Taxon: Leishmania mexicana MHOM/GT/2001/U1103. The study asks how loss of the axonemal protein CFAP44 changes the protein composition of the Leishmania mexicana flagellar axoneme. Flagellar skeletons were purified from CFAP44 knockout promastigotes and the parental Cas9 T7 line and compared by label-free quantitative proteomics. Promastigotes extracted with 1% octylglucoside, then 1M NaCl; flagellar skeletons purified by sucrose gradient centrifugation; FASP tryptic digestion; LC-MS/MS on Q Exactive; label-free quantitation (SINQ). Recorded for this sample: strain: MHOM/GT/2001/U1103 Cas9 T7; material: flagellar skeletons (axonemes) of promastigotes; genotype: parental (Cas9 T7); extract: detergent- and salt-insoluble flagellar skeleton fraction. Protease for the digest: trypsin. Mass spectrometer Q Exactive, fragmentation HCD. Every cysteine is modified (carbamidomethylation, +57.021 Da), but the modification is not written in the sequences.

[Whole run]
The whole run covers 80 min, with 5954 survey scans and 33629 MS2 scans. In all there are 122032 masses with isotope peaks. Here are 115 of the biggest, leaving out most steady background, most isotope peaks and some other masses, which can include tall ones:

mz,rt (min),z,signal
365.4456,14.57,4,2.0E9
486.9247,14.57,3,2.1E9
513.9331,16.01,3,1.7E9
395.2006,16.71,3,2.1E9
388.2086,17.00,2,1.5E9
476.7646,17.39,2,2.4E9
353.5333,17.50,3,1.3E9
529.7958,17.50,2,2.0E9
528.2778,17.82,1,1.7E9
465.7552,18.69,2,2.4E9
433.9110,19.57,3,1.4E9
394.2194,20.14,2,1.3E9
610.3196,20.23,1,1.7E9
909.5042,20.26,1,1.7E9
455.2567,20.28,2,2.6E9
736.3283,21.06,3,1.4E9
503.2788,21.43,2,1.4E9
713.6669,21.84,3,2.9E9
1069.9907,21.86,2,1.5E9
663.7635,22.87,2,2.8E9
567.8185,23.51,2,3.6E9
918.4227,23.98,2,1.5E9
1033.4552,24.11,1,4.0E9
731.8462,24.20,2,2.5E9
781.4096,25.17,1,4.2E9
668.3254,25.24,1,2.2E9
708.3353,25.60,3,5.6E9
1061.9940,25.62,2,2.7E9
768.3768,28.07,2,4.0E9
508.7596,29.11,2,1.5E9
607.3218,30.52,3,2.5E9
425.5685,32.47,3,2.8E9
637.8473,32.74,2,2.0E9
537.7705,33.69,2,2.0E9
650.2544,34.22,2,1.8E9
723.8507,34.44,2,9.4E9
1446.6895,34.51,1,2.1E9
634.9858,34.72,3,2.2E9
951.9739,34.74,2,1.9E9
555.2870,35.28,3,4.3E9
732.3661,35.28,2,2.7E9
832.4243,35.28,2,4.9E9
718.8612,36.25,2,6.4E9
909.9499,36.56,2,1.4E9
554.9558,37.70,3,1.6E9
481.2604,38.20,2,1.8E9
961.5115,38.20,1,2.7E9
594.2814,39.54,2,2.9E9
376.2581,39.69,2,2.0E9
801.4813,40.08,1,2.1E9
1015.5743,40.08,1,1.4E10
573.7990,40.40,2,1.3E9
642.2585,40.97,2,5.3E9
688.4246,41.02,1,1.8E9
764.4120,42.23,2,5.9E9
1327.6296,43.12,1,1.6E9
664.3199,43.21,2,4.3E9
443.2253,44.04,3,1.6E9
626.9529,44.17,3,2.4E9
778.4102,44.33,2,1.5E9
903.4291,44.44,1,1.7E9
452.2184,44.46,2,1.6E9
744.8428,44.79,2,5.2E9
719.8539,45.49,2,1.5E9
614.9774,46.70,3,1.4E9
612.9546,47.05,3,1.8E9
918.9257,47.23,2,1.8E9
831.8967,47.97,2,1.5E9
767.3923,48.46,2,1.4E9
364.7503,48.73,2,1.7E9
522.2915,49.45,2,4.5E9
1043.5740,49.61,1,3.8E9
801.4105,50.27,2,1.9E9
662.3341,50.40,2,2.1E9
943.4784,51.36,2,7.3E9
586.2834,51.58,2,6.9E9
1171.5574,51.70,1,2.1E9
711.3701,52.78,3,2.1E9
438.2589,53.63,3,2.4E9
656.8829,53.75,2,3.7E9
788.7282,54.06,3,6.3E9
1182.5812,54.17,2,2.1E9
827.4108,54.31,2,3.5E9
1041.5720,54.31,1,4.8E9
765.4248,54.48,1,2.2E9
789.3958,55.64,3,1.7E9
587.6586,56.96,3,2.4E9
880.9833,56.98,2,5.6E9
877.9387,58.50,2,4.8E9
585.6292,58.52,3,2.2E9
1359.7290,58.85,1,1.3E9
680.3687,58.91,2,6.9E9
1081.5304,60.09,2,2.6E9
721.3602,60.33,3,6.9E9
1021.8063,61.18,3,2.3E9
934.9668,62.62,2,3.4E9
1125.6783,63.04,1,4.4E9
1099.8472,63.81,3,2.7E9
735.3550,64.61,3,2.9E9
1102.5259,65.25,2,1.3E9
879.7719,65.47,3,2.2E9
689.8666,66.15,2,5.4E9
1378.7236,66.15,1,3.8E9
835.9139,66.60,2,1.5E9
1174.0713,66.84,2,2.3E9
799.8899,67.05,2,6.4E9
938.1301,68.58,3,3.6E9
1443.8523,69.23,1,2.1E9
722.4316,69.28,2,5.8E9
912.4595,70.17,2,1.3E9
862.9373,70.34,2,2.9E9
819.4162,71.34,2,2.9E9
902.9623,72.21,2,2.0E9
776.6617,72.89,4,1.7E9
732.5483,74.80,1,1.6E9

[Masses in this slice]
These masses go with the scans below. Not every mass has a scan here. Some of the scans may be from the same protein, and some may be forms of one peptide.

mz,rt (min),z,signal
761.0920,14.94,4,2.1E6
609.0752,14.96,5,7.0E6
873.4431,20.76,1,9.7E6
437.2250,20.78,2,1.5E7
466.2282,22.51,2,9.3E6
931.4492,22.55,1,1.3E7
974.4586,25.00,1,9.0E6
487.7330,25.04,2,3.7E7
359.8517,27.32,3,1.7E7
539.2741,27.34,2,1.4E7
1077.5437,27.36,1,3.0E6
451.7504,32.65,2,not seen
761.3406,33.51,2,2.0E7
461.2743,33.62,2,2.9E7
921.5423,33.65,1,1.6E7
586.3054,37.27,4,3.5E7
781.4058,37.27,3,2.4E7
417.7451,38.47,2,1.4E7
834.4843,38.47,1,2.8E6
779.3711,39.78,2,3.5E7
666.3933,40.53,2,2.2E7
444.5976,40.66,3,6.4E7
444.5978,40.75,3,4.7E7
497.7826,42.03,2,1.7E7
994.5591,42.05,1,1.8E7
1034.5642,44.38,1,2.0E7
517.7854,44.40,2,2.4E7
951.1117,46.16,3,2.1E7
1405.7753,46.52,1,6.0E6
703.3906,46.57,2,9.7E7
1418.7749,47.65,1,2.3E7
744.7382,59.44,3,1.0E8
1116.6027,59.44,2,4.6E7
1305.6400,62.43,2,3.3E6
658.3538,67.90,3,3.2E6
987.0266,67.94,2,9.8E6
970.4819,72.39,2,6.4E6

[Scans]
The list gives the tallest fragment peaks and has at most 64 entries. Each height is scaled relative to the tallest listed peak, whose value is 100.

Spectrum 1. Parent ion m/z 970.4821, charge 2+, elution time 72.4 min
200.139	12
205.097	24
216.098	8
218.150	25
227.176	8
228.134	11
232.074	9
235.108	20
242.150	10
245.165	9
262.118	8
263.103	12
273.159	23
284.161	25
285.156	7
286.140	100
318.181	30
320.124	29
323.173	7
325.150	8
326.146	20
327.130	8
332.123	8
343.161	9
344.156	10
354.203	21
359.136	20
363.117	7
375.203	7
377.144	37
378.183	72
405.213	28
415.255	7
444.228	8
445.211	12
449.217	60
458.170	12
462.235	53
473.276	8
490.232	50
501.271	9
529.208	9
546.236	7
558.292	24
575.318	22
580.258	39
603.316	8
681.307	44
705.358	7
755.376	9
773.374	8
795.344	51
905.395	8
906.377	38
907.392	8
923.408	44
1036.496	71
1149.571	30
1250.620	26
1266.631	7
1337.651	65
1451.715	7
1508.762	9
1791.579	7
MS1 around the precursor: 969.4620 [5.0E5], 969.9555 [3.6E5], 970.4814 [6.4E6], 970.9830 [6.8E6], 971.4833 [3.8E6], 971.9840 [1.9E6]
Potential peptides:
1) LGDFGISTILQNTMACAK (confidence 0.99)
Source protein: non-specific serine/threonine protein kinase (LMXM_08_29_2570, E9ALG7)
Fragment ions: y2-18 (200.139); internal FG (205.097); internal NT (216.098); y2 (218.150); internal IL (227.176); internal AC (232.074); internal DF-28 (235.108); internal LQ (242.150); internal DF (263.103); b3 (286.140); internal FGI (318.181); internal GDF (320.124); internal QNT-18 (326.146); internal QNT (344.156); internal MAC (363.117); internal GDFG (377.144); y3 (378.183); internal FGIS (405.213); internal ISTI (415.255); y4 (449.217); a5 (462.235); b5 (490.232); a6 (575.318); y5 (580.258); b6 (603.316); y6 (681.307); b8-18 (773.374); y7 (795.344); y8-18 (905.395); y8-17 (906.377); y8 (923.408); y9 (1036.496); y10 (1149.571); y11 (1250.620); y12 (1337.651)

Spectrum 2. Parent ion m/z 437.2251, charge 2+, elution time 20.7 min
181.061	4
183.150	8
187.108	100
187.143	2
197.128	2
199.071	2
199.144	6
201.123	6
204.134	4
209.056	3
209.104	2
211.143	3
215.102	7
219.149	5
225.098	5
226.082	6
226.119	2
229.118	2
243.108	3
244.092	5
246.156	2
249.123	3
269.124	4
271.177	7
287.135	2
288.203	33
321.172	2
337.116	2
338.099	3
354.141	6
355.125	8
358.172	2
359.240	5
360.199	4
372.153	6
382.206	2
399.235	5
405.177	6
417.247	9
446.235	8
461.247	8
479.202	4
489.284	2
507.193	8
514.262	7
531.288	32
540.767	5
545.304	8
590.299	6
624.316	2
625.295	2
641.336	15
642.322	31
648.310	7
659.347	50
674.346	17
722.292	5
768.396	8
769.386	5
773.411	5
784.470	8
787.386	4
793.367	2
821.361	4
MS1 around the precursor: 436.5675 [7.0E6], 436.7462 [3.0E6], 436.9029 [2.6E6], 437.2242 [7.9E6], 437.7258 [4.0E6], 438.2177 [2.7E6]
Potential peptides:
1) DVQNEIR (confidence 0.99)
Source protein: non-specific serine/threonine protein kinase (LMXM_08_29_2570, E9ALG7)
Fragment ions: a2 (187.108); b2 (215.102); internal NE-18 (226.082); internal QN (243.108); internal NE (244.092); y2-17 (271.177); y2 (288.203); y5-18^2+ (321.172); internal QNE-18 (354.141); internal QNE (372.153); y3-18 (399.235); y3 (417.247); y4-17 (514.262); y4 (531.288); y5-18 (641.336); y5-17 (642.322); y5 (659.347)

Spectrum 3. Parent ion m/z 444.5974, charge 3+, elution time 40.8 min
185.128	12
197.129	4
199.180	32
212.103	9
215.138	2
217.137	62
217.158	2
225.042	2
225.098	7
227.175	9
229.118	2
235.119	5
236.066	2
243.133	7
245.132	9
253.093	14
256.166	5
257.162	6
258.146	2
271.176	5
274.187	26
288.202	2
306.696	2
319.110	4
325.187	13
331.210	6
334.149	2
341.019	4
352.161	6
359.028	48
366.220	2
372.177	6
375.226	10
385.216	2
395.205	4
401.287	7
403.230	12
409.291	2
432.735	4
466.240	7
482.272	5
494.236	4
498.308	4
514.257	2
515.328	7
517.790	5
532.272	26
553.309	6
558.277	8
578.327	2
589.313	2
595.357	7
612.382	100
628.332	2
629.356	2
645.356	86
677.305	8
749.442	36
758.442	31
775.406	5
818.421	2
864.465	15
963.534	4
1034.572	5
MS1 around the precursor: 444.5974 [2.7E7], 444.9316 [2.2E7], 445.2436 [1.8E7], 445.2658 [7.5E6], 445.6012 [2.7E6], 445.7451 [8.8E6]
Potential peptides:
1) ILAAVDHPNIIR (confidence 0.99)
Source protein: non-specific serine/threonine protein kinase (LMXM_08_29_2570, E9ALG7)
Fragment ions: a2 (199.180); b2 (227.175); internal LAA (256.166); y2-17 (271.176); y2 (288.202); y5^2+ (306.696); internal PNI (325.187); internal VDH (352.161); y6^2+ (375.226); y3 (401.287); y7^2+ (432.735); y8^2+ (482.272); y4-17 (498.308); y4 (515.328); y9^2+ (517.790); y10^2+ (553.309); y5-17 (595.357); y5 (612.382); y6 (749.442); y7 (864.465); y8 (963.534); y9 (1034.572)

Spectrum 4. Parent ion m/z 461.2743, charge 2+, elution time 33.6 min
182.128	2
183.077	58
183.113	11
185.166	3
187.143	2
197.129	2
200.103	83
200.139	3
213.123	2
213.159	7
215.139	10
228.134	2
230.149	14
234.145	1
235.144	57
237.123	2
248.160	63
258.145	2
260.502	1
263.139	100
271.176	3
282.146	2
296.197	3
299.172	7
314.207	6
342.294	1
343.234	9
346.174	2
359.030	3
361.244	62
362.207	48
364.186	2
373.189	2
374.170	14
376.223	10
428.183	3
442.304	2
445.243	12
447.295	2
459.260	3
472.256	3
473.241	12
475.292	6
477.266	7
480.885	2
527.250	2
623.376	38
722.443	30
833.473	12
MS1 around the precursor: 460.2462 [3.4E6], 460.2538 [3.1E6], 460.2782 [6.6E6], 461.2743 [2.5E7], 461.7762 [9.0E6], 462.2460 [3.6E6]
Potential peptides:
1) AQVYVLTK (confidence 0.98)
Source protein: Elongation factor Tu (LMXM_18_0740, E9ARL1)
Fragment ions: b2-17 (183.077); internal VL-28 (185.166); internal LT-28 (187.143); internal LT-18 (197.129); b2 (200.103); internal QV-28 (200.139); internal VL (213.159); internal LT (215.139); internal QV (228.134); y2-18 (230.149); internal VY-28 (235.144); y2 (248.160); internal VY (263.139); a3 (271.176); b3-17 (282.146); internal VLT-18 (296.197); b3 (299.172); internal VLT (314.207); y3-18 (343.234); y3 (361.244); internal VYV (362.207); internal YVL (376.223); y4-18 (442.304); internal VYVL (475.292); internal YVLT (477.266); y5 (623.376); y6 (722.443); y7-17 (833.473)

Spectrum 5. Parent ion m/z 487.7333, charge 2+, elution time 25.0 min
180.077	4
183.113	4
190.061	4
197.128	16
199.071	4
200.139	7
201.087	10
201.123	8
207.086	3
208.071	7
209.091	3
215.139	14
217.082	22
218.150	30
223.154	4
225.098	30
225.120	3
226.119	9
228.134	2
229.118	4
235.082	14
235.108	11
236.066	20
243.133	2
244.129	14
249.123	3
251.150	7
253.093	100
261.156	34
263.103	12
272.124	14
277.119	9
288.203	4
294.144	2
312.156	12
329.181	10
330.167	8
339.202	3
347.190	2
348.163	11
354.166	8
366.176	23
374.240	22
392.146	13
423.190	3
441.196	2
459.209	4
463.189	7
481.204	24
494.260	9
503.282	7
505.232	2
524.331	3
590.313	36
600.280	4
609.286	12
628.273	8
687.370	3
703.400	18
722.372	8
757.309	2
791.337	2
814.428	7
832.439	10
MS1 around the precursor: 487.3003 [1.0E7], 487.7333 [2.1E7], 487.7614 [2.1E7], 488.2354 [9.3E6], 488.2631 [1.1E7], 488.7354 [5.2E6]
Potential peptides:
1) DHIDFEAK (confidence 0.99)
Source protein: non-specific serine/threonine protein kinase (LMXM_08_29_2570, E9ALG7)
Fragment ions: y2-18 (200.139); internal EA (201.087); y2-17 (201.123); y2 (218.150); internal HI-28 (223.154); a2 (225.098); internal ID (229.118); b2-18 (235.082); internal DF-28 (235.108); internal FE-28 (249.123); internal HI (251.150); b2 (253.093); internal DF (263.103); internal FE (277.119); y3-18 (329.181); y3-17 (330.167); y3 (347.190); b3-18 (348.163); b3 (366.176); internal DFE (392.146); b4-18 (463.189); b4 (481.204); y4 (494.260); internal IDFE (505.232); a5 (600.280); y5 (609.286); b5 (628.273); y6 (722.372); b6 (757.309)
Likely interfering peptide: AAEISELNK (2+, m/z 487.76): y2 (261.156); b3 (272.124); y3 (374.240); y4 (503.282); y5 (590.313); y6 (703.400); y7 (832.439)

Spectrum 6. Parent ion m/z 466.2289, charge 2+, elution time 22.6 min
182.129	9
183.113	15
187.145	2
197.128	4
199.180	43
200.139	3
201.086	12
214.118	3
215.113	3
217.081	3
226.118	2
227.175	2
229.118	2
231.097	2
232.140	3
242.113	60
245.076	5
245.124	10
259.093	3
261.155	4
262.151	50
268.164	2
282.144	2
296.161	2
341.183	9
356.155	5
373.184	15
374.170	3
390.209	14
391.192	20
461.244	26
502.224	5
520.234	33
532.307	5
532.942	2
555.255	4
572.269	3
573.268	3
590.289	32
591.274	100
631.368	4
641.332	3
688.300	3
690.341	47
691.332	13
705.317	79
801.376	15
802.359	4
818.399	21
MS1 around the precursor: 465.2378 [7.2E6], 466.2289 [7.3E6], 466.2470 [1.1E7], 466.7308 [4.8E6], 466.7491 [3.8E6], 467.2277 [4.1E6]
Potential peptides:
1) (ac)-AQVAEESR (confidence 0.99)
Source protein: non-specific serine/threonine protein kinase (LMXM_08_29_2570, E9ALG7)
Fragment ions: internal AE (201.086); a2 (214.118); internal ES (217.081); internal EE-28 (231.097); b2 (242.113); y2-17 (245.124); internal EE (259.093); y2 (262.151); b3 (341.183); y3-18 (373.184); y3-17 (374.170); y3 (391.192); y4-18 (502.224); y4 (520.234); y5 (591.274); y6 (690.341); y7-17 (801.376); y7 (818.399)
Likely interfering peptide: LLDEAGTGR (2+, m/z 466.25): b2 (227.175); y2 (232.140); y4 (390.209); y5 (461.244); y6 (590.289); y7 (705.317)

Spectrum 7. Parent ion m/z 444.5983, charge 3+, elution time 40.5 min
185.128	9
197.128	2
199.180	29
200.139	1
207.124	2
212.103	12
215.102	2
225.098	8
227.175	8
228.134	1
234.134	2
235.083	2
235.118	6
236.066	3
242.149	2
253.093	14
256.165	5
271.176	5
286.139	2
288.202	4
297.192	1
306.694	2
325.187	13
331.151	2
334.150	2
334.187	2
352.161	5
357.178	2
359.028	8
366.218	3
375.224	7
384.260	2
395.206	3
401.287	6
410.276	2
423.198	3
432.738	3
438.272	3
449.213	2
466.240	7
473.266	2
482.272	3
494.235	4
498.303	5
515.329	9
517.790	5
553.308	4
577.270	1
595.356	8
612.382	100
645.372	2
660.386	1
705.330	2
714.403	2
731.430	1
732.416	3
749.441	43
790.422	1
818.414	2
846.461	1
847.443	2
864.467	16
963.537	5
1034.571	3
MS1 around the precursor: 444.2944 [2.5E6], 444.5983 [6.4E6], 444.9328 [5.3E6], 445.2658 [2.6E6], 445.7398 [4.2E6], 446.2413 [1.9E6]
Same precursor as scan 3 and at about the same time. Recurring here: scan 3's y6^2+, y7, y7^2+, y8, y8^2+, y9, y9^2+ and y10^2+.
Potential peptides:
1) ILAAVDHPNIIR (confidence 0.99)
Source protein: non-specific serine/threonine protein kinase (LMXM_08_29_2570, E9ALG7)
Fragment ions: internal LA (185.128); a2 (199.180); internal NI-28 (200.139); internal HP-28 (207.124); internal PN (212.103); internal VD (215.102); internal DH-28 (225.098); b2 (227.175); internal NI (228.134); internal HP (235.118); internal AAV (242.149); internal DH (253.093); internal LAA (256.165); y2-17 (271.176); internal AVD (286.139); y2 (288.202); y5^2+ (306.694); internal PNI (325.187); internal VDH (352.161); internal AAVD (357.178); y6^2+ (375.224); y3-17 (384.260); y3 (401.287); internal AVDH (423.198); y7^2+ (432.738); internal PNII (438.272); internal VDHP (449.213); y8-18^2+ (473.266); y8^2+ (482.272); y4-17 (498.303); y4 (515.329); y9^2+ (517.790); y10^2+ (553.308); y5-17 (595.356); y5 (612.382); y6-17 (732.416); y6 (749.441); y7-18 (846.461); y7-17 (847.443); y7 (864.467); y8 (963.537); y9 (1034.571)

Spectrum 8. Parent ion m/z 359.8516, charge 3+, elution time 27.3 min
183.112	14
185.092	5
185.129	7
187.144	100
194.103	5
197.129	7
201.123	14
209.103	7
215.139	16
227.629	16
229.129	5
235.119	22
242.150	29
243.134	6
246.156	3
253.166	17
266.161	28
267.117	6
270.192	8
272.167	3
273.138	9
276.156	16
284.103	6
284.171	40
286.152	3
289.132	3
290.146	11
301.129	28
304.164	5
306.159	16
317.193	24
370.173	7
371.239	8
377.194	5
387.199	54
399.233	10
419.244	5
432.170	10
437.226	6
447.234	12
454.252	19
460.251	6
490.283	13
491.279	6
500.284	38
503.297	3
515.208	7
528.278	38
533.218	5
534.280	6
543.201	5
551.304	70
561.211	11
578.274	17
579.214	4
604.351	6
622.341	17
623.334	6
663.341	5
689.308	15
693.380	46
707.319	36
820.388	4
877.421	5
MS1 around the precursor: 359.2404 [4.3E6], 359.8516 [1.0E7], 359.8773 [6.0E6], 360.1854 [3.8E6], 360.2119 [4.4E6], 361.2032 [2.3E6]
Potential peptides:
1) VTGIEMYHK (confidence 0.99)
Source protein: Elongation factor Tu (LMXM_18_0740, E9ARL1)
Fragment ions: b2-18 (183.112); b2 (201.123); y2-18 (266.161); y2 (284.171); y3 (447.234); y4 (578.274); y5-18 (689.308); y5 (707.319); y7 (877.421)
Likely interfering peptide: TLGIAAPHAAR (3+, m/z 359.88): b2 (215.139); y2 (246.156); y3 (317.193); y4 (454.252); y5 (551.304); y6 (622.341); y7 (693.380)

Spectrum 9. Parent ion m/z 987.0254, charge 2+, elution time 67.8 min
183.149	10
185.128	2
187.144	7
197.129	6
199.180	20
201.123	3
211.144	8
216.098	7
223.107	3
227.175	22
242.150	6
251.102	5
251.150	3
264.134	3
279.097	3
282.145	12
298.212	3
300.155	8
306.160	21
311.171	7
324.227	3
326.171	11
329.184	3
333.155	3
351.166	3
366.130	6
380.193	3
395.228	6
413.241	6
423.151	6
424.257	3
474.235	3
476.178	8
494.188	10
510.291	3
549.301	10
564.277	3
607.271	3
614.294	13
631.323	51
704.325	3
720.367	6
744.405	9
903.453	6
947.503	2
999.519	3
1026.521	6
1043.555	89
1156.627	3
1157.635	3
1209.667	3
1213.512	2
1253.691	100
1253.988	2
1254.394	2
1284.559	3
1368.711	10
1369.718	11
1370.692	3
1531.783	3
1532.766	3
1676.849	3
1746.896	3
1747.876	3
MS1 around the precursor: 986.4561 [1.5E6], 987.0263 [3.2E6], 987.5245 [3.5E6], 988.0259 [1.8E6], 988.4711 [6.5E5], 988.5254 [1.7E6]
Potential peptides:
1) ILAGSYDPIPTTIPVEMR (confidence 0.99)
Source protein: non-specific serine/threonine protein kinase (LMXM_08_29_2570, E9ALG7)
Fragment ions: internal PI-28 (183.149); internal LA (185.128); internal PV (197.129); a2 (199.180); internal PI (211.144); internal AGS (216.098); internal SY-28 (223.107); b2 (227.175); internal LAG (242.150); internal SY (251.102); internal YD (279.097); internal PTT-18 (282.145); b3 (298.212); internal PTT (300.155); y2 (306.160); internal DPI (326.171); internal LAGS (329.184); internal SYD (366.130); internal IPTT (413.241); internal GSYD (423.151); b5-18 (424.257); internal PIPTT (510.291); y5-17 (614.294); y5 (631.323); y6 (744.405); y9-17 (1026.521); y9 (1043.555); y11 (1253.691); y12 (1368.711); y12 M+1 (1369.718); y13 (1531.783)

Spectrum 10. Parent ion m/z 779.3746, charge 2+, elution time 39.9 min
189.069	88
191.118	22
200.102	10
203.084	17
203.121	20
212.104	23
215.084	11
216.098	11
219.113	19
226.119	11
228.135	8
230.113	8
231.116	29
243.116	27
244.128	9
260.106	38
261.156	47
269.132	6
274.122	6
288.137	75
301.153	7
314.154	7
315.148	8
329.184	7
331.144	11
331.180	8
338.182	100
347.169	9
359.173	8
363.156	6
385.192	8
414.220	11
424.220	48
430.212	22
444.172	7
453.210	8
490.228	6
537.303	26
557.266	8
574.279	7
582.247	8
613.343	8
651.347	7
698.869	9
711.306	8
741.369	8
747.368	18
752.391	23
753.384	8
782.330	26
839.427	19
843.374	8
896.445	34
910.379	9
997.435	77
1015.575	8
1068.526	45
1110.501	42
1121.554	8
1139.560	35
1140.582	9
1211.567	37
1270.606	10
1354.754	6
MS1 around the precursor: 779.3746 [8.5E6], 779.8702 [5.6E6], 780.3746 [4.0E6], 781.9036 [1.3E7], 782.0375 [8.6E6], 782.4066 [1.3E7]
Potential peptides:
1) GMVMAATGSTNLYNK (confidence 0.99)
Source protein: Elongation factor Tu (LMXM_18_0740, E9ARL1)
Fragment ions: b2 (189.069); internal ATG-18 (212.104); internal ATG (230.113); y2-17 (244.128); y2 (261.156); internal MAA (274.122); b3 (288.137); internal TNL (329.184); y3 (424.220); y4 (537.303); y5 (651.347); y6 (752.391); y7 (839.427); y8 (896.445); y10 (1068.526); y11-18 (1121.554); y11 (1139.560); y12 (1270.606)

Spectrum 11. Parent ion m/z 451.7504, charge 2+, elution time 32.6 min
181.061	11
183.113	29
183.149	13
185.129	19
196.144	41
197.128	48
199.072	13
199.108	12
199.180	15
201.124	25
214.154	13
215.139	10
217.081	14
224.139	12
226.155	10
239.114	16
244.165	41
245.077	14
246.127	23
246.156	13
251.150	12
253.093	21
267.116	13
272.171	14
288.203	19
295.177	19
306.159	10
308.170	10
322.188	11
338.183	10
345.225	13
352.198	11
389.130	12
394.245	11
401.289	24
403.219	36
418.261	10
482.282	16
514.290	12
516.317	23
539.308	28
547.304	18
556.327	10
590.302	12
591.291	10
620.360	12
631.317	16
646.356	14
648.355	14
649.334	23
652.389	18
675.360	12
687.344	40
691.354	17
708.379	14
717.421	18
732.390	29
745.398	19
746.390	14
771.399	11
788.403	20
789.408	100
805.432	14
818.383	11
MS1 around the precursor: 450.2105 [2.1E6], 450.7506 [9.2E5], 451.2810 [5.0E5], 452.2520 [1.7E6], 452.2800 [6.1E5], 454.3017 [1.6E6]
Potential peptides:
1) IGSEDIIR (confidence 0.99)
Source protein: PH domain-containing protein (LMXM_36_4290, E9ATL3)
Fragment ions: y2 (288.203); y3 (401.289); y4 (516.317); y6 (732.390); y7-18 (771.399); y7 (789.408)

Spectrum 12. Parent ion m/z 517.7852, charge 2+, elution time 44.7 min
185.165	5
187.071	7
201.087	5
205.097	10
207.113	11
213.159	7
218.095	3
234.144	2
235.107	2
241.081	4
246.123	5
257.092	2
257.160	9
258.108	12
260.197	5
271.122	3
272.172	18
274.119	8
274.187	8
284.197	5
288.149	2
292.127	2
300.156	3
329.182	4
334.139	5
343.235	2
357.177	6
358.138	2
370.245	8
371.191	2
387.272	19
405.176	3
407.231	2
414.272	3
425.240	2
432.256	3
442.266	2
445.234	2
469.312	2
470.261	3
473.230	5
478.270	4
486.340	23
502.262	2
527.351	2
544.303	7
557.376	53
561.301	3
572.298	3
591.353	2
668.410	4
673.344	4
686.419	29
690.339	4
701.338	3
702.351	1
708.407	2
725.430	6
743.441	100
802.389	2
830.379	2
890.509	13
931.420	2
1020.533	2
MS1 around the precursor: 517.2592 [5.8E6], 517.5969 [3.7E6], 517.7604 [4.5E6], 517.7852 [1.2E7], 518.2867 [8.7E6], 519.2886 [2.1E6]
Potential peptides:
1) GSFGEAVLVR (confidence 0.99)
Source protein: non-specific serine/threonine protein kinase (LMXM_08_29_2570, E9ALG7)
Fragment ions: internal VL-28 (185.165); internal GE (187.071); internal EA (201.087); internal FG (205.097); internal SF-28 (207.113); internal VL (213.159); internal SF (235.107); y2-17 (257.160); internal GEA (258.108); b3-18 (274.119); y2 (274.187); internal AVL (284.197); b3 (292.127); internal EAV (300.156); internal FGE (334.139); internal GEAV (357.177); y3-17 (370.245); y3 (387.272); internal FGEA (405.176); y4-17 (469.312); y4 (486.340); y5 (557.376); y6-18 (668.410); y6 (686.419); y7-18 (725.430); y7 (743.441); y8 (890.509)

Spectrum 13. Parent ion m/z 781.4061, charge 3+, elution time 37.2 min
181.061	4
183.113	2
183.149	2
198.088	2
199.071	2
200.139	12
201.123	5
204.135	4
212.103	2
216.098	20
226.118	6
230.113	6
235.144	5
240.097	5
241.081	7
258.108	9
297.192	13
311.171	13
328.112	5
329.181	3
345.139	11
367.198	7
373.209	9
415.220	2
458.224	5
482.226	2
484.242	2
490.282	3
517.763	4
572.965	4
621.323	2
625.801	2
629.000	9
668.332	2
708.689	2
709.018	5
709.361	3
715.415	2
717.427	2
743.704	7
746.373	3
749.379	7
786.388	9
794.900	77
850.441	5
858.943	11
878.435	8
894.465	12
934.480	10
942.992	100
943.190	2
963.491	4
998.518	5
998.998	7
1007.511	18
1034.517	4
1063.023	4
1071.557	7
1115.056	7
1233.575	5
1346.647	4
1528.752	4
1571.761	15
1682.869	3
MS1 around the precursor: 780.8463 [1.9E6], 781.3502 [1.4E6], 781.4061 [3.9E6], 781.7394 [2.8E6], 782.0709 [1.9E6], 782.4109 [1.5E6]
Potential peptides:
1) ISQEPAKPQLSEREQMAMLR (confidence 0.99)
Source protein: non-specific serine/threonine protein kinase (LMXM_08_29_2570, E9ALG7)
Fragment ions: b2-18 (183.113); internal SQ-18 (198.088); internal AK (200.139); b2 (201.123); internal SQ (216.098); internal PQ (226.118); internal QE-28 (230.113); internal QE-18 (240.097); internal QE (258.108); internal PAK (297.192); b3-18 (311.171); b3 (329.181); internal SQE (345.139); b4 (458.224); y4 (490.282); y8^2+ (517.763); y5 (621.323); y10^2+ (625.801); y19^3+ (743.704); y12^2+ (746.373); y6 (749.379); y13-17^2+ (786.388); y13^2+ (794.900); y14-17^2+ (850.441); y14^2+ (858.943); y15^2+ (894.465); y16-17^2+ (934.480); y16^2+ (942.992); y17-18^2+ (998.518); y17-17^2+ (998.998); y17^2+ (1007.511); y8 (1034.517); y18-17^2+ (1063.023); y19^2+ (1115.056); y10-17 (1233.575); y11-17 (1346.647); y13-17 (1571.761)

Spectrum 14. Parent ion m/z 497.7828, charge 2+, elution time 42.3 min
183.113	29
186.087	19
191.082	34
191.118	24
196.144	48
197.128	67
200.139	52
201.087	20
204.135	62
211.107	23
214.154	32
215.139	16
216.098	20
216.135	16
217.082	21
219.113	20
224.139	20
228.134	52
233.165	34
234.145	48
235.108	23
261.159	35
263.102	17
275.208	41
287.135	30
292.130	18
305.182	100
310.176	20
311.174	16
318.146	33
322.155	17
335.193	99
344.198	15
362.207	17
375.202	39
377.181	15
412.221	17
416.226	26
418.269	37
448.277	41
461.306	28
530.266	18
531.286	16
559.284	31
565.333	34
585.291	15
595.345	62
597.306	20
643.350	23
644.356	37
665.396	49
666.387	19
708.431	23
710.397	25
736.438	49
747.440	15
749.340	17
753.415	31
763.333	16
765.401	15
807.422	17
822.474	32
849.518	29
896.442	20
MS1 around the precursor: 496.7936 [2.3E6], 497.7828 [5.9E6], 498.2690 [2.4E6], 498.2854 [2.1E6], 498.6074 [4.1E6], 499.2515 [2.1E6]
Potential peptides:
1) TANIFLTSK (confidence 0.99)
Source protein: non-specific serine/threonine protein kinase (LMXM_08_29_2570, E9ALG7)
Fragment ions: y2-18 (216.135); y2 (234.145); b3 (287.135); y3 (335.193); y4 (448.277); b5-17 (530.266); y5 (595.345); b6-17 (643.350); y6 (708.431); y7 (822.474)
Likely interfering peptide: LNTDAELAGFSVKK (3+, m/z 498.27): b2 (228.134); y2 (275.208); y4 (461.306); y6 (665.396); y7 (736.438); y8 (849.518)

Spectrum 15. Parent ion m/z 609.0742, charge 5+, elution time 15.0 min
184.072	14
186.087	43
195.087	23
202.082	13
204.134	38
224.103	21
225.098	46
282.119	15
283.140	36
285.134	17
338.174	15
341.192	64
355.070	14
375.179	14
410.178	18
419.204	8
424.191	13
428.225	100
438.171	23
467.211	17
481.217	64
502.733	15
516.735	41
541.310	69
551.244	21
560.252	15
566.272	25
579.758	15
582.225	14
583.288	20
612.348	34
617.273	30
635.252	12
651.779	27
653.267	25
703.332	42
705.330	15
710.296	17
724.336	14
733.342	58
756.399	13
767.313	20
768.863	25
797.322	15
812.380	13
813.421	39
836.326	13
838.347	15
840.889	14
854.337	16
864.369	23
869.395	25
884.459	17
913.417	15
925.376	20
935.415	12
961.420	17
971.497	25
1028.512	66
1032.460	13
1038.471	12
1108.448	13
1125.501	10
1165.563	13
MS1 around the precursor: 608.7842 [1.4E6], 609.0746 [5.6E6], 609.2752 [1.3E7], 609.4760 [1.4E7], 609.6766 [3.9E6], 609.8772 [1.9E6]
Potential peptides:
1) NAPPSHFHSGNASGGSAGGGEHGSAGGSALSHGK (confidence 0.90)
Source protein: Uncharacterized protein (LMXM_06_0190, E9AKP7)
Fragment ions: internal SGG-18 (184.072); b2 (186.087); internal HG (195.087); internal SGG (202.082); y2 (204.134); internal SH (225.098); internal HSG (282.119); b3 (283.140); internal HF (285.134); y3 (341.192); internal PPSH (419.204); y4 (428.225); b10^2+ (516.735); y5 (541.310); internal PPSHF (566.272); y13^2+ (583.288); y6 (612.348); internal PPSHFH (703.332); y17-18^2+ (724.336); y17^2+ (733.342); y8 (756.399); y18^2+ (768.863); y19^2+ (812.380); y9 (813.421); y20^2+ (840.889); y21^2+ (869.395); y10 (884.459); y11 (971.497); y12 (1028.512); b10 (1032.460); y13 (1165.563)

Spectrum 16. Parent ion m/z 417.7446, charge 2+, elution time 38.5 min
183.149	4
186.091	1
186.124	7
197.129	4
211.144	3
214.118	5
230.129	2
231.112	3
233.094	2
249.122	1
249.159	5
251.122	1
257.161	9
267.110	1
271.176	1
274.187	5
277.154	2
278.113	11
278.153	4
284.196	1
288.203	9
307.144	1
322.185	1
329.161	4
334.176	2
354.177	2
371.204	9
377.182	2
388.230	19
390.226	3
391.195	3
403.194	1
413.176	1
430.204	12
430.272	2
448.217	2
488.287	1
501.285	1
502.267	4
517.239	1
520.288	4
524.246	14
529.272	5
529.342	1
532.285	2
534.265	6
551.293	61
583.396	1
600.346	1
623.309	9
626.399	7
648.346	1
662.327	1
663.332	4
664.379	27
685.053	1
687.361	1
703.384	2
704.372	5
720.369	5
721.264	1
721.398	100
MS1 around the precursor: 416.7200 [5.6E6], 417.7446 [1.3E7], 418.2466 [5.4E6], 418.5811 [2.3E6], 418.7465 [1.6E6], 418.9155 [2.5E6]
Potential peptides:
1) LGLYNVR (confidence 0.99)
Source protein: ADP-ribosylation factor (LMXM_30_2280, E9B229)
Fragment ions: internal NV-28 (186.124); internal NV (214.118); internal LY-28 (249.159); y2-17 (257.161); y2 (274.187); internal LY (277.154); internal YN (278.113); b3 (284.196); internal GLY (334.176); y3-17 (371.204); internal YNV (377.182); y3 (388.230); internal LYN (391.195); internal GLYN (448.217); y4-17 (534.265); y4 (551.293); y5 (664.379); y6-17 (704.372); y6 (721.398)

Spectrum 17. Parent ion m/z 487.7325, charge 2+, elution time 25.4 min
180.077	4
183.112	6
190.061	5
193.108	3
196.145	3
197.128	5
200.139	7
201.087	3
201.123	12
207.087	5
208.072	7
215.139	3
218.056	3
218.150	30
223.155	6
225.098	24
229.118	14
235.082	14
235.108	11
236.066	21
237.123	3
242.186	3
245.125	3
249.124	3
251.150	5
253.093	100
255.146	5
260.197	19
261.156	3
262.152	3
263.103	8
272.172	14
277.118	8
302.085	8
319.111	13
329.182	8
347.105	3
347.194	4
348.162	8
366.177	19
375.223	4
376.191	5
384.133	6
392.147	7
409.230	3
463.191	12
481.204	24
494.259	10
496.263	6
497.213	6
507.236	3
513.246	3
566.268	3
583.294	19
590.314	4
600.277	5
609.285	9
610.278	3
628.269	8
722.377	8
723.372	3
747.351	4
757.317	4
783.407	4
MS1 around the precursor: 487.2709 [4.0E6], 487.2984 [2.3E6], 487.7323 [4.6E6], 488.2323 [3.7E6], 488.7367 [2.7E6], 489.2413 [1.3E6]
The same precursor as scan 5 and at about the same time. Shared peaks include that scan's b4, b5, b6, y2, y3, y4, y5 and y6.
Potential peptides:
1) DHIDFEAK (confidence 0.99)
Source protein: non-specific serine/threonine protein kinase (LMXM_08_29_2570, E9ALG7)
Fragment ions: y2-18 (200.139); internal EA (201.087); y2-17 (201.123); y2 (218.150); internal HI-28 (223.155); a2 (225.098); internal ID (229.118); b2-18 (235.082); internal DF-28 (235.108); internal FE-28 (249.124); internal HI (251.150); b2 (253.093); internal DF (263.103); internal FE (277.118); y3-18 (329.182); y3 (347.194); b3-18 (348.162); b3 (366.177); internal DFE (392.147); b4-18 (463.191); b4 (481.204); y4 (494.259); internal HIDF (513.246); a5 (600.277); y5 (609.285); b5 (628.269); y6 (722.377); b6 (757.317)

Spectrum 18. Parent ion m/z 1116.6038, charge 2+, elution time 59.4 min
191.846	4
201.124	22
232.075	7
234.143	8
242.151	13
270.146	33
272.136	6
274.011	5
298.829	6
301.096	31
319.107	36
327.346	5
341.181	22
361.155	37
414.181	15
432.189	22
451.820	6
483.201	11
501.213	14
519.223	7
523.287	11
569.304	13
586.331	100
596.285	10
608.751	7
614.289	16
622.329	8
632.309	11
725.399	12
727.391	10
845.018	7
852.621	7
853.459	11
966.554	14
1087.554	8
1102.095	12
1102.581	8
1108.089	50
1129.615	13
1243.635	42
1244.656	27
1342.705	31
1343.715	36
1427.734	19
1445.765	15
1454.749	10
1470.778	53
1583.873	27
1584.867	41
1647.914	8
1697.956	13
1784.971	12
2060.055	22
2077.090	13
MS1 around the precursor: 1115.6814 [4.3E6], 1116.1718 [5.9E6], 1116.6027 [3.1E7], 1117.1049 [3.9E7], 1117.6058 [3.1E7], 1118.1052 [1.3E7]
Potential peptides:
1) SLCASLLQVNYLQRPSINR (confidence 0.90)
Source protein: non-specific serine/threonine protein kinase (LMXM_08_29_2570, E9ALG7)
Fragment ions: b2 (201.124); internal CA (232.075); internal LQ (242.151); y2-17 (272.136); internal CAS-18 (301.096); internal CAS (319.107); b3 (361.155); b4-18 (414.181); b4 (432.189); b5-18 (501.213); b5 (519.223); y5-17 (569.304); y5 (586.331); y10-17^2+ (622.329); b6 (632.309); y6-17 (725.399); y7-17 (853.459); y8-17 (966.554); p-17^2+ (1108.089); y9-17 (1129.615); y12-17 (1470.778); y13-17 (1583.873); y13-17 M+1 (1584.867)

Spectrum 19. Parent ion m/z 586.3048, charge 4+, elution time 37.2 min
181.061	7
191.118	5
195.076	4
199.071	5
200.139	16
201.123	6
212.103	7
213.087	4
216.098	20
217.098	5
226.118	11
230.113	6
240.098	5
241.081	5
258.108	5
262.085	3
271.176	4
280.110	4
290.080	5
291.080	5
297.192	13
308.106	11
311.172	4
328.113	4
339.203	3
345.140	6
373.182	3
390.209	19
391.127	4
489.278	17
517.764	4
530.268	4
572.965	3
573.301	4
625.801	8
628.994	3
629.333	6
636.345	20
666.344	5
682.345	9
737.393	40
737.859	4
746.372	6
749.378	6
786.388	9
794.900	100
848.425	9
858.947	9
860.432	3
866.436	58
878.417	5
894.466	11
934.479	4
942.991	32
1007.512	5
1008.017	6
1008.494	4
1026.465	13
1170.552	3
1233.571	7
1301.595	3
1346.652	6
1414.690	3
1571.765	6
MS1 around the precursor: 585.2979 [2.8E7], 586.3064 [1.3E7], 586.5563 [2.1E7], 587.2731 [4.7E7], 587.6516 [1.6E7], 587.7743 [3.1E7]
Same neutral mass as scan 13, at another charge and at about the same time. Shared peaks include that scan's y8^2+, y10^2+, y12^2+, y13^2+, y14^2+, y15^2+, y16^2+ and y17^2+.
Potential peptides:
1) ISQEPAKPQLSEREQMAMLR (confidence 0.99)
Source protein: non-specific serine/threonine protein kinase (LMXM_08_29_2570, E9ALG7)
Fragment ions: internal AK (200.139); b2 (201.123); internal SQ (216.098); internal SQ M+1 (217.098); internal PQ (226.118); internal QE-28 (230.113); internal QE-18 (240.098); internal QE (258.108); y2-17 (271.176); internal PAK (297.192); b3-18 (311.172); internal PQL (339.203); internal SQE (345.140); internal SER (373.182); y8^2+ (517.764); y13^3+ (530.268); y14^3+ (572.965); y14^3+ M+1 (573.301); y10^2+ (625.801); y16^3+ (628.994); y16^3+ M+1 (629.333); y11^2+ (682.345); y12-17^2+ (737.859); y12^2+ (746.372); y6 (749.378); y13-17^2+ (786.388); y13^2+ (794.900); y14^2+ (858.947); y7 (878.417); y15^2+ (894.466); y16-17^2+ (934.479); y16^2+ (942.991); y17^2+ (1007.512); y17^2+ M+1 (1008.017); y10-17 (1233.571); y11-17 (1346.652); y13-17 (1571.765)
Likely interfering peptide: FCETFVGGTR (2+, m/z 587.27): b2 (308.106); y4 (390.209); y5 (489.278); y6 (636.345); y7 (737.393); y8 (866.436); y9 (1026.465)

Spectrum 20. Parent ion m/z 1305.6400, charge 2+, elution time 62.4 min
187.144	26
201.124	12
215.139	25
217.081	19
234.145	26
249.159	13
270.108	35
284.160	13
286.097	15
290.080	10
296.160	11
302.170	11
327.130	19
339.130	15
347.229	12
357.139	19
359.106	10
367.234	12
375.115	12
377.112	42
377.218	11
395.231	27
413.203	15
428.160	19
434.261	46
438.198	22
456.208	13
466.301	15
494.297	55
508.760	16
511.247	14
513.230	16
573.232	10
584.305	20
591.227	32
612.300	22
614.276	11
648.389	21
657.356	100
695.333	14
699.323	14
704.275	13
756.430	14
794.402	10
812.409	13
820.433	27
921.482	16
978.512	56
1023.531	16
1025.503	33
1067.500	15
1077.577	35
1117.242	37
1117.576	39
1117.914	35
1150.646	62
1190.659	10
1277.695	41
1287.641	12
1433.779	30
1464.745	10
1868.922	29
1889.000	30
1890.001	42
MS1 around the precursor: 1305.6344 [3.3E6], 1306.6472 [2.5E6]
Potential peptides:
1) TLSECMPGDSVGVSIVGTGDTISLSK (confidence 0.99)
Source protein: Elongation factor Tu (LMXM_18_0740, E9ARL1)
Fragment ions: a2 (187.144); b2 (215.139); y2 (234.145); internal PGD (270.108); b3-18 (284.160); b3 (302.170); y3 (347.229); internal PGDS (357.139); internal SEC (377.112); b4-18 (413.203); y4 (434.261); internal PGDSV (456.208); internal PGDSVG (513.230); b5-18 (573.232); y6 (648.389); b6-18 (704.275); y8 (820.433); y9 (921.482); y10 (978.512); y11 (1077.577); y12 (1190.659); y13 (1277.695); y15 (1433.779); y20 (1889.000); y20 M+1 (1890.001)

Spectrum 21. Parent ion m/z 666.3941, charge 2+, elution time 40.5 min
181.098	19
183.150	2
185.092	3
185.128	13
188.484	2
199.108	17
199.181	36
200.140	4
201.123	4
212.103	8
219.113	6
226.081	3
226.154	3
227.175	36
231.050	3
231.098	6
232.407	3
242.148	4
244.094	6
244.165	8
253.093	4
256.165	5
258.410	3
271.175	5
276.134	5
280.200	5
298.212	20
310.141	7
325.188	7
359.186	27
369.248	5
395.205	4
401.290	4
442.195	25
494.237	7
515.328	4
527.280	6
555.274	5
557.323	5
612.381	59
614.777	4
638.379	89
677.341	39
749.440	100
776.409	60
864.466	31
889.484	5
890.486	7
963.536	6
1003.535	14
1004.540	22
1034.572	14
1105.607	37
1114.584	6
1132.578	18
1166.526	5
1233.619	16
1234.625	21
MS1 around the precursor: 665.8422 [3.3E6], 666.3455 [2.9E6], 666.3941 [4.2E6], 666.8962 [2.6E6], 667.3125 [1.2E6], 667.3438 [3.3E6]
The same neutral mass as scan 7, at another charge and at about the same time. Recurring here: scan 7's b2, y3, y4, y5, y6, y7, y8 and y9.
Potential peptides:
1) ILAAVDHPNIIR (confidence 0.99)
Source protein: non-specific serine/threonine protein kinase (LMXM_08_29_2570, E9ALG7)
Fragment ions: internal LA (185.128); a2 (199.181); internal PN (212.103); b2 (227.175); internal AAV (242.148); internal DH (253.093); internal LAA (256.165); y2-17 (271.175); b3-18 (280.200); b3 (298.212); internal PNI (325.188); b4 (369.248); y3 (401.290); y4 (515.328); y5 (612.381); y6 (749.440); y7 (864.466); y8 (963.536); y9 (1034.572); y10 (1105.607)
Likely interfering peptide: PTENIVGNSMIR (2+, m/z 665.84): b2 (199.108); b4 (442.195); b5 (555.274); y6 (677.341); y7 (776.409); y9 (1003.535); y10 (1132.578); y11 (1233.619)

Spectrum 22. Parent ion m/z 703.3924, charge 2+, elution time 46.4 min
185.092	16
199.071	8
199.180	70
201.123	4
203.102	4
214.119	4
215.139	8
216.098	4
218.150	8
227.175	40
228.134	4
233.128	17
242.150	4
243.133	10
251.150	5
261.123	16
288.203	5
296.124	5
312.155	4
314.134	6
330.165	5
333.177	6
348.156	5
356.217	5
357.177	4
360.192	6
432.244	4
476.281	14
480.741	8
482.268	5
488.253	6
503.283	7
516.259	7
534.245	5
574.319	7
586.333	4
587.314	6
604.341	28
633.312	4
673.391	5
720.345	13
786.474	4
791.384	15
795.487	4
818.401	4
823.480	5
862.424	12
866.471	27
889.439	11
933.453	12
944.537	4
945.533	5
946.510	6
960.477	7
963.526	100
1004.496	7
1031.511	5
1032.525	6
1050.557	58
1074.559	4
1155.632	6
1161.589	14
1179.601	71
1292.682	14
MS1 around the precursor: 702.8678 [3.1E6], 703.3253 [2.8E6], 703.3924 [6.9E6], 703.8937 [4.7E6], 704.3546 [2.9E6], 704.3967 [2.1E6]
Potential peptides:
1) ILESPYVQSTLR (confidence 0.99)
Source protein: non-specific serine/threonine protein kinase (LMXM_08_29_2570, E9ALG7)
Fragment ions: internal SP (185.092); a2 (199.180); internal TL (215.139); internal QS (216.098); b2 (227.175); internal VQ (228.134); internal PY-28 (233.128); internal LE (243.133); internal PY (261.123); y2 (288.203); internal ESP-18 (296.124); internal LES-18 (312.155); internal ESP (314.134); internal LES (330.165); internal SPY (348.156); b3 (356.217); internal PYV (360.192); y4 (476.281); y8^2+ (482.268); internal PYVQ (488.253); y5-18 (586.333); y5-17 (587.314); y5 (604.341); y7 (866.471); y8 (963.526); y9 (1050.557); y10-18 (1161.589); y10 (1179.601); y11 (1292.682)
Likely interfering peptide: TTEESALVAAVDAK (2+, m/z 702.87): b2 (203.102); y2 (218.150); y3 (333.177); y4 (432.244); y5 (503.283); y6 (574.319); y7 (673.391); y8 (786.474); y10 (944.537)

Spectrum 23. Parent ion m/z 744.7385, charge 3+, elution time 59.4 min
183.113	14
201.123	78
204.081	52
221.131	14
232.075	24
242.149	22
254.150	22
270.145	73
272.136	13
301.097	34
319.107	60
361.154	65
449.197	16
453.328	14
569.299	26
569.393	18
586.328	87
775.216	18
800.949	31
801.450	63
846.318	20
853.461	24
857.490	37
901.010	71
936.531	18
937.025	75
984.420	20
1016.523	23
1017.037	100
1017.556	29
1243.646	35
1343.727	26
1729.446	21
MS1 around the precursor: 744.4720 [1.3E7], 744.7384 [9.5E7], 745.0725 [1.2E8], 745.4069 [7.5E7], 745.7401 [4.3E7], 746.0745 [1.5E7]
The same neutral mass as scan 18, in a different charge state and at about the same time. Shared peaks include that scan's b2, b3 and y5.
Potential peptides:
1) SLCASLLQVNYLQRPSINR (confidence 0.90)
Source protein: non-specific serine/threonine protein kinase (LMXM_08_29_2570, E9ALG7)
Fragment ions: b2-18 (183.113); b2 (201.123); internal CA-28 (204.081); internal CA (232.075); internal LQ (242.149); y2-17 (272.136); internal CAS-18 (301.097); internal CAS (319.107); b3 (361.154); y5-17 (569.299); y5 (586.328); y13^2+ (800.949); y7-17 (853.461); y14^2+ (857.490); y15^2+ (901.010); y16^2+ (936.531); y10-17 (1243.646)

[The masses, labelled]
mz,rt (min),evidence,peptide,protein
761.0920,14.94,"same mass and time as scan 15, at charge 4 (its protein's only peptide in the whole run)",NAPPSHFHSGNASGGSAGGGEHGSAGGSALSHGK,Uncharacterized protein (E9AKP7) (rests on one peptide)
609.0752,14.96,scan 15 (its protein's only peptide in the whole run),NAPPSHFHSGNASGGSAGGGEHGSAGGSALSHGK,Uncharacterized protein (E9AKP7) (rests on one peptide)
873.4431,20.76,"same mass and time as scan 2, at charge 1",DVQNEIR,non-specific serine/threonine protein kinase (E9ALG7)
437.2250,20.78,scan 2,DVQNEIR,non-specific serine/threonine protein kinase (E9ALG7)
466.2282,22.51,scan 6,(ac)-AQVAEESR,non-specific serine/threonine protein kinase (E9ALG7)
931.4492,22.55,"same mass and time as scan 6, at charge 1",(ac)-AQVAEESR,non-specific serine/threonine protein kinase (E9ALG7)
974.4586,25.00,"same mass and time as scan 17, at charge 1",DHIDFEAK,non-specific serine/threonine protein kinase (E9ALG7)
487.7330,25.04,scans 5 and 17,DHIDFEAK,non-specific serine/threonine protein kinase (E9ALG7)
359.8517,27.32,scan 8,VTGIEMYHK,Elongation factor Tu (E9ARL1)
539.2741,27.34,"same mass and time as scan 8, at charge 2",VTGIEMYHK,Elongation factor Tu (E9ARL1)
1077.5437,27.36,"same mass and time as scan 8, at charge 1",VTGIEMYHK,Elongation factor Tu (E9ARL1)
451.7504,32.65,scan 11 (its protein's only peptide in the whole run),IGSEDIIR,PH domain-containing protein (E9ATL3) (rests on one peptide)
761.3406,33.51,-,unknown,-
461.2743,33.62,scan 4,AQVYVLTK,Elongation factor Tu (E9ARL1)
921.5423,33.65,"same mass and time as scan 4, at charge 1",AQVYVLTK,Elongation factor Tu (E9ARL1)
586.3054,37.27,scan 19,ISQEPAKPQLSEREQMAMLR,non-specific serine/threonine protein kinase (E9ALG7)
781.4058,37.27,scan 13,ISQEPAKPQLSEREQMAMLR,non-specific serine/threonine protein kinase (E9ALG7)
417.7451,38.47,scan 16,LGLYNVR,ADP-ribosylation factor (E9B229)
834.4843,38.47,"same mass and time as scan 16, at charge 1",LGLYNVR,ADP-ribosylation factor (E9B229)
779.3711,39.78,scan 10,GMVMAATGSTNLYNK,Elongation factor Tu (E9ARL1)
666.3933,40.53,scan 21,ILAAVDHPNIIR,non-specific serine/threonine protein kinase (E9ALG7)
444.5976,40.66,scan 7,ILAAVDHPNIIR,non-specific serine/threonine protein kinase (E9ALG7)
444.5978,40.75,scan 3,ILAAVDHPNIIR,non-specific serine/threonine protein kinase (E9ALG7)
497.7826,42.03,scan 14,TANIFLTSK,non-specific serine/threonine protein kinase (E9ALG7)
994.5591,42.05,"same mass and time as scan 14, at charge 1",TANIFLTSK,non-specific serine/threonine protein kinase (E9ALG7)
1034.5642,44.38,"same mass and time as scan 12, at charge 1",GSFGEAVLVR,non-specific serine/threonine protein kinase (E9ALG7)
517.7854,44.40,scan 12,GSFGEAVLVR,non-specific serine/threonine protein kinase (E9ALG7)
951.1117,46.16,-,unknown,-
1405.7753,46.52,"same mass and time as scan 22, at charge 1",ILESPYVQSTLR,non-specific serine/threonine protein kinase (E9ALG7)
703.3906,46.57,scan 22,ILESPYVQSTLR,non-specific serine/threonine protein kinase (E9ALG7)
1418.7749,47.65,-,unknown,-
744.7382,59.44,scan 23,SLCASLLQVNYLQRPSINR,non-specific serine/threonine protein kinase (E9ALG7)
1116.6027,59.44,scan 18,SLCASLLQVNYLQRPSINR,non-specific serine/threonine protein kinase (E9ALG7)
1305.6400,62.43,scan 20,TLSECMPGDSVGVSIVGTGDTISLSK,Elongation factor Tu (E9ARL1)
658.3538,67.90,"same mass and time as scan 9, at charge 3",ILAGSYDPIPTTIPVEMR,non-specific serine/threonine protein kinase (E9ALG7)
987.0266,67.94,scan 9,ILAGSYDPIPTTIPVEMR,non-specific serine/threonine protein kinase (E9ALG7)
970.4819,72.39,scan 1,LGDFGISTILQNTMACAK,non-specific serine/threonine protein kinase (E9ALG7)

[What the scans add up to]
- Scans 1, 2, 3, 5, 6, 7, 9, 12, 13, 14, 17, 18, 19, 21, 22 and 23: 11 peptides of non-specific serine/threonine protein kinase (LMXM_08_29_2570, E9ALG7). These scans cover residues 2-9, 29-38, 63-81, 151-159, 164-181, 235-283, 296-303 and 324-343 of its 501 residues.
- Scans 4, 8, 10 and 20: 4 peptides of Elongation factor Tu (LMXM_18_0740, E9ARL1). These scans cover residues 269-303, 309-323 and 326-333 of its 466 residues.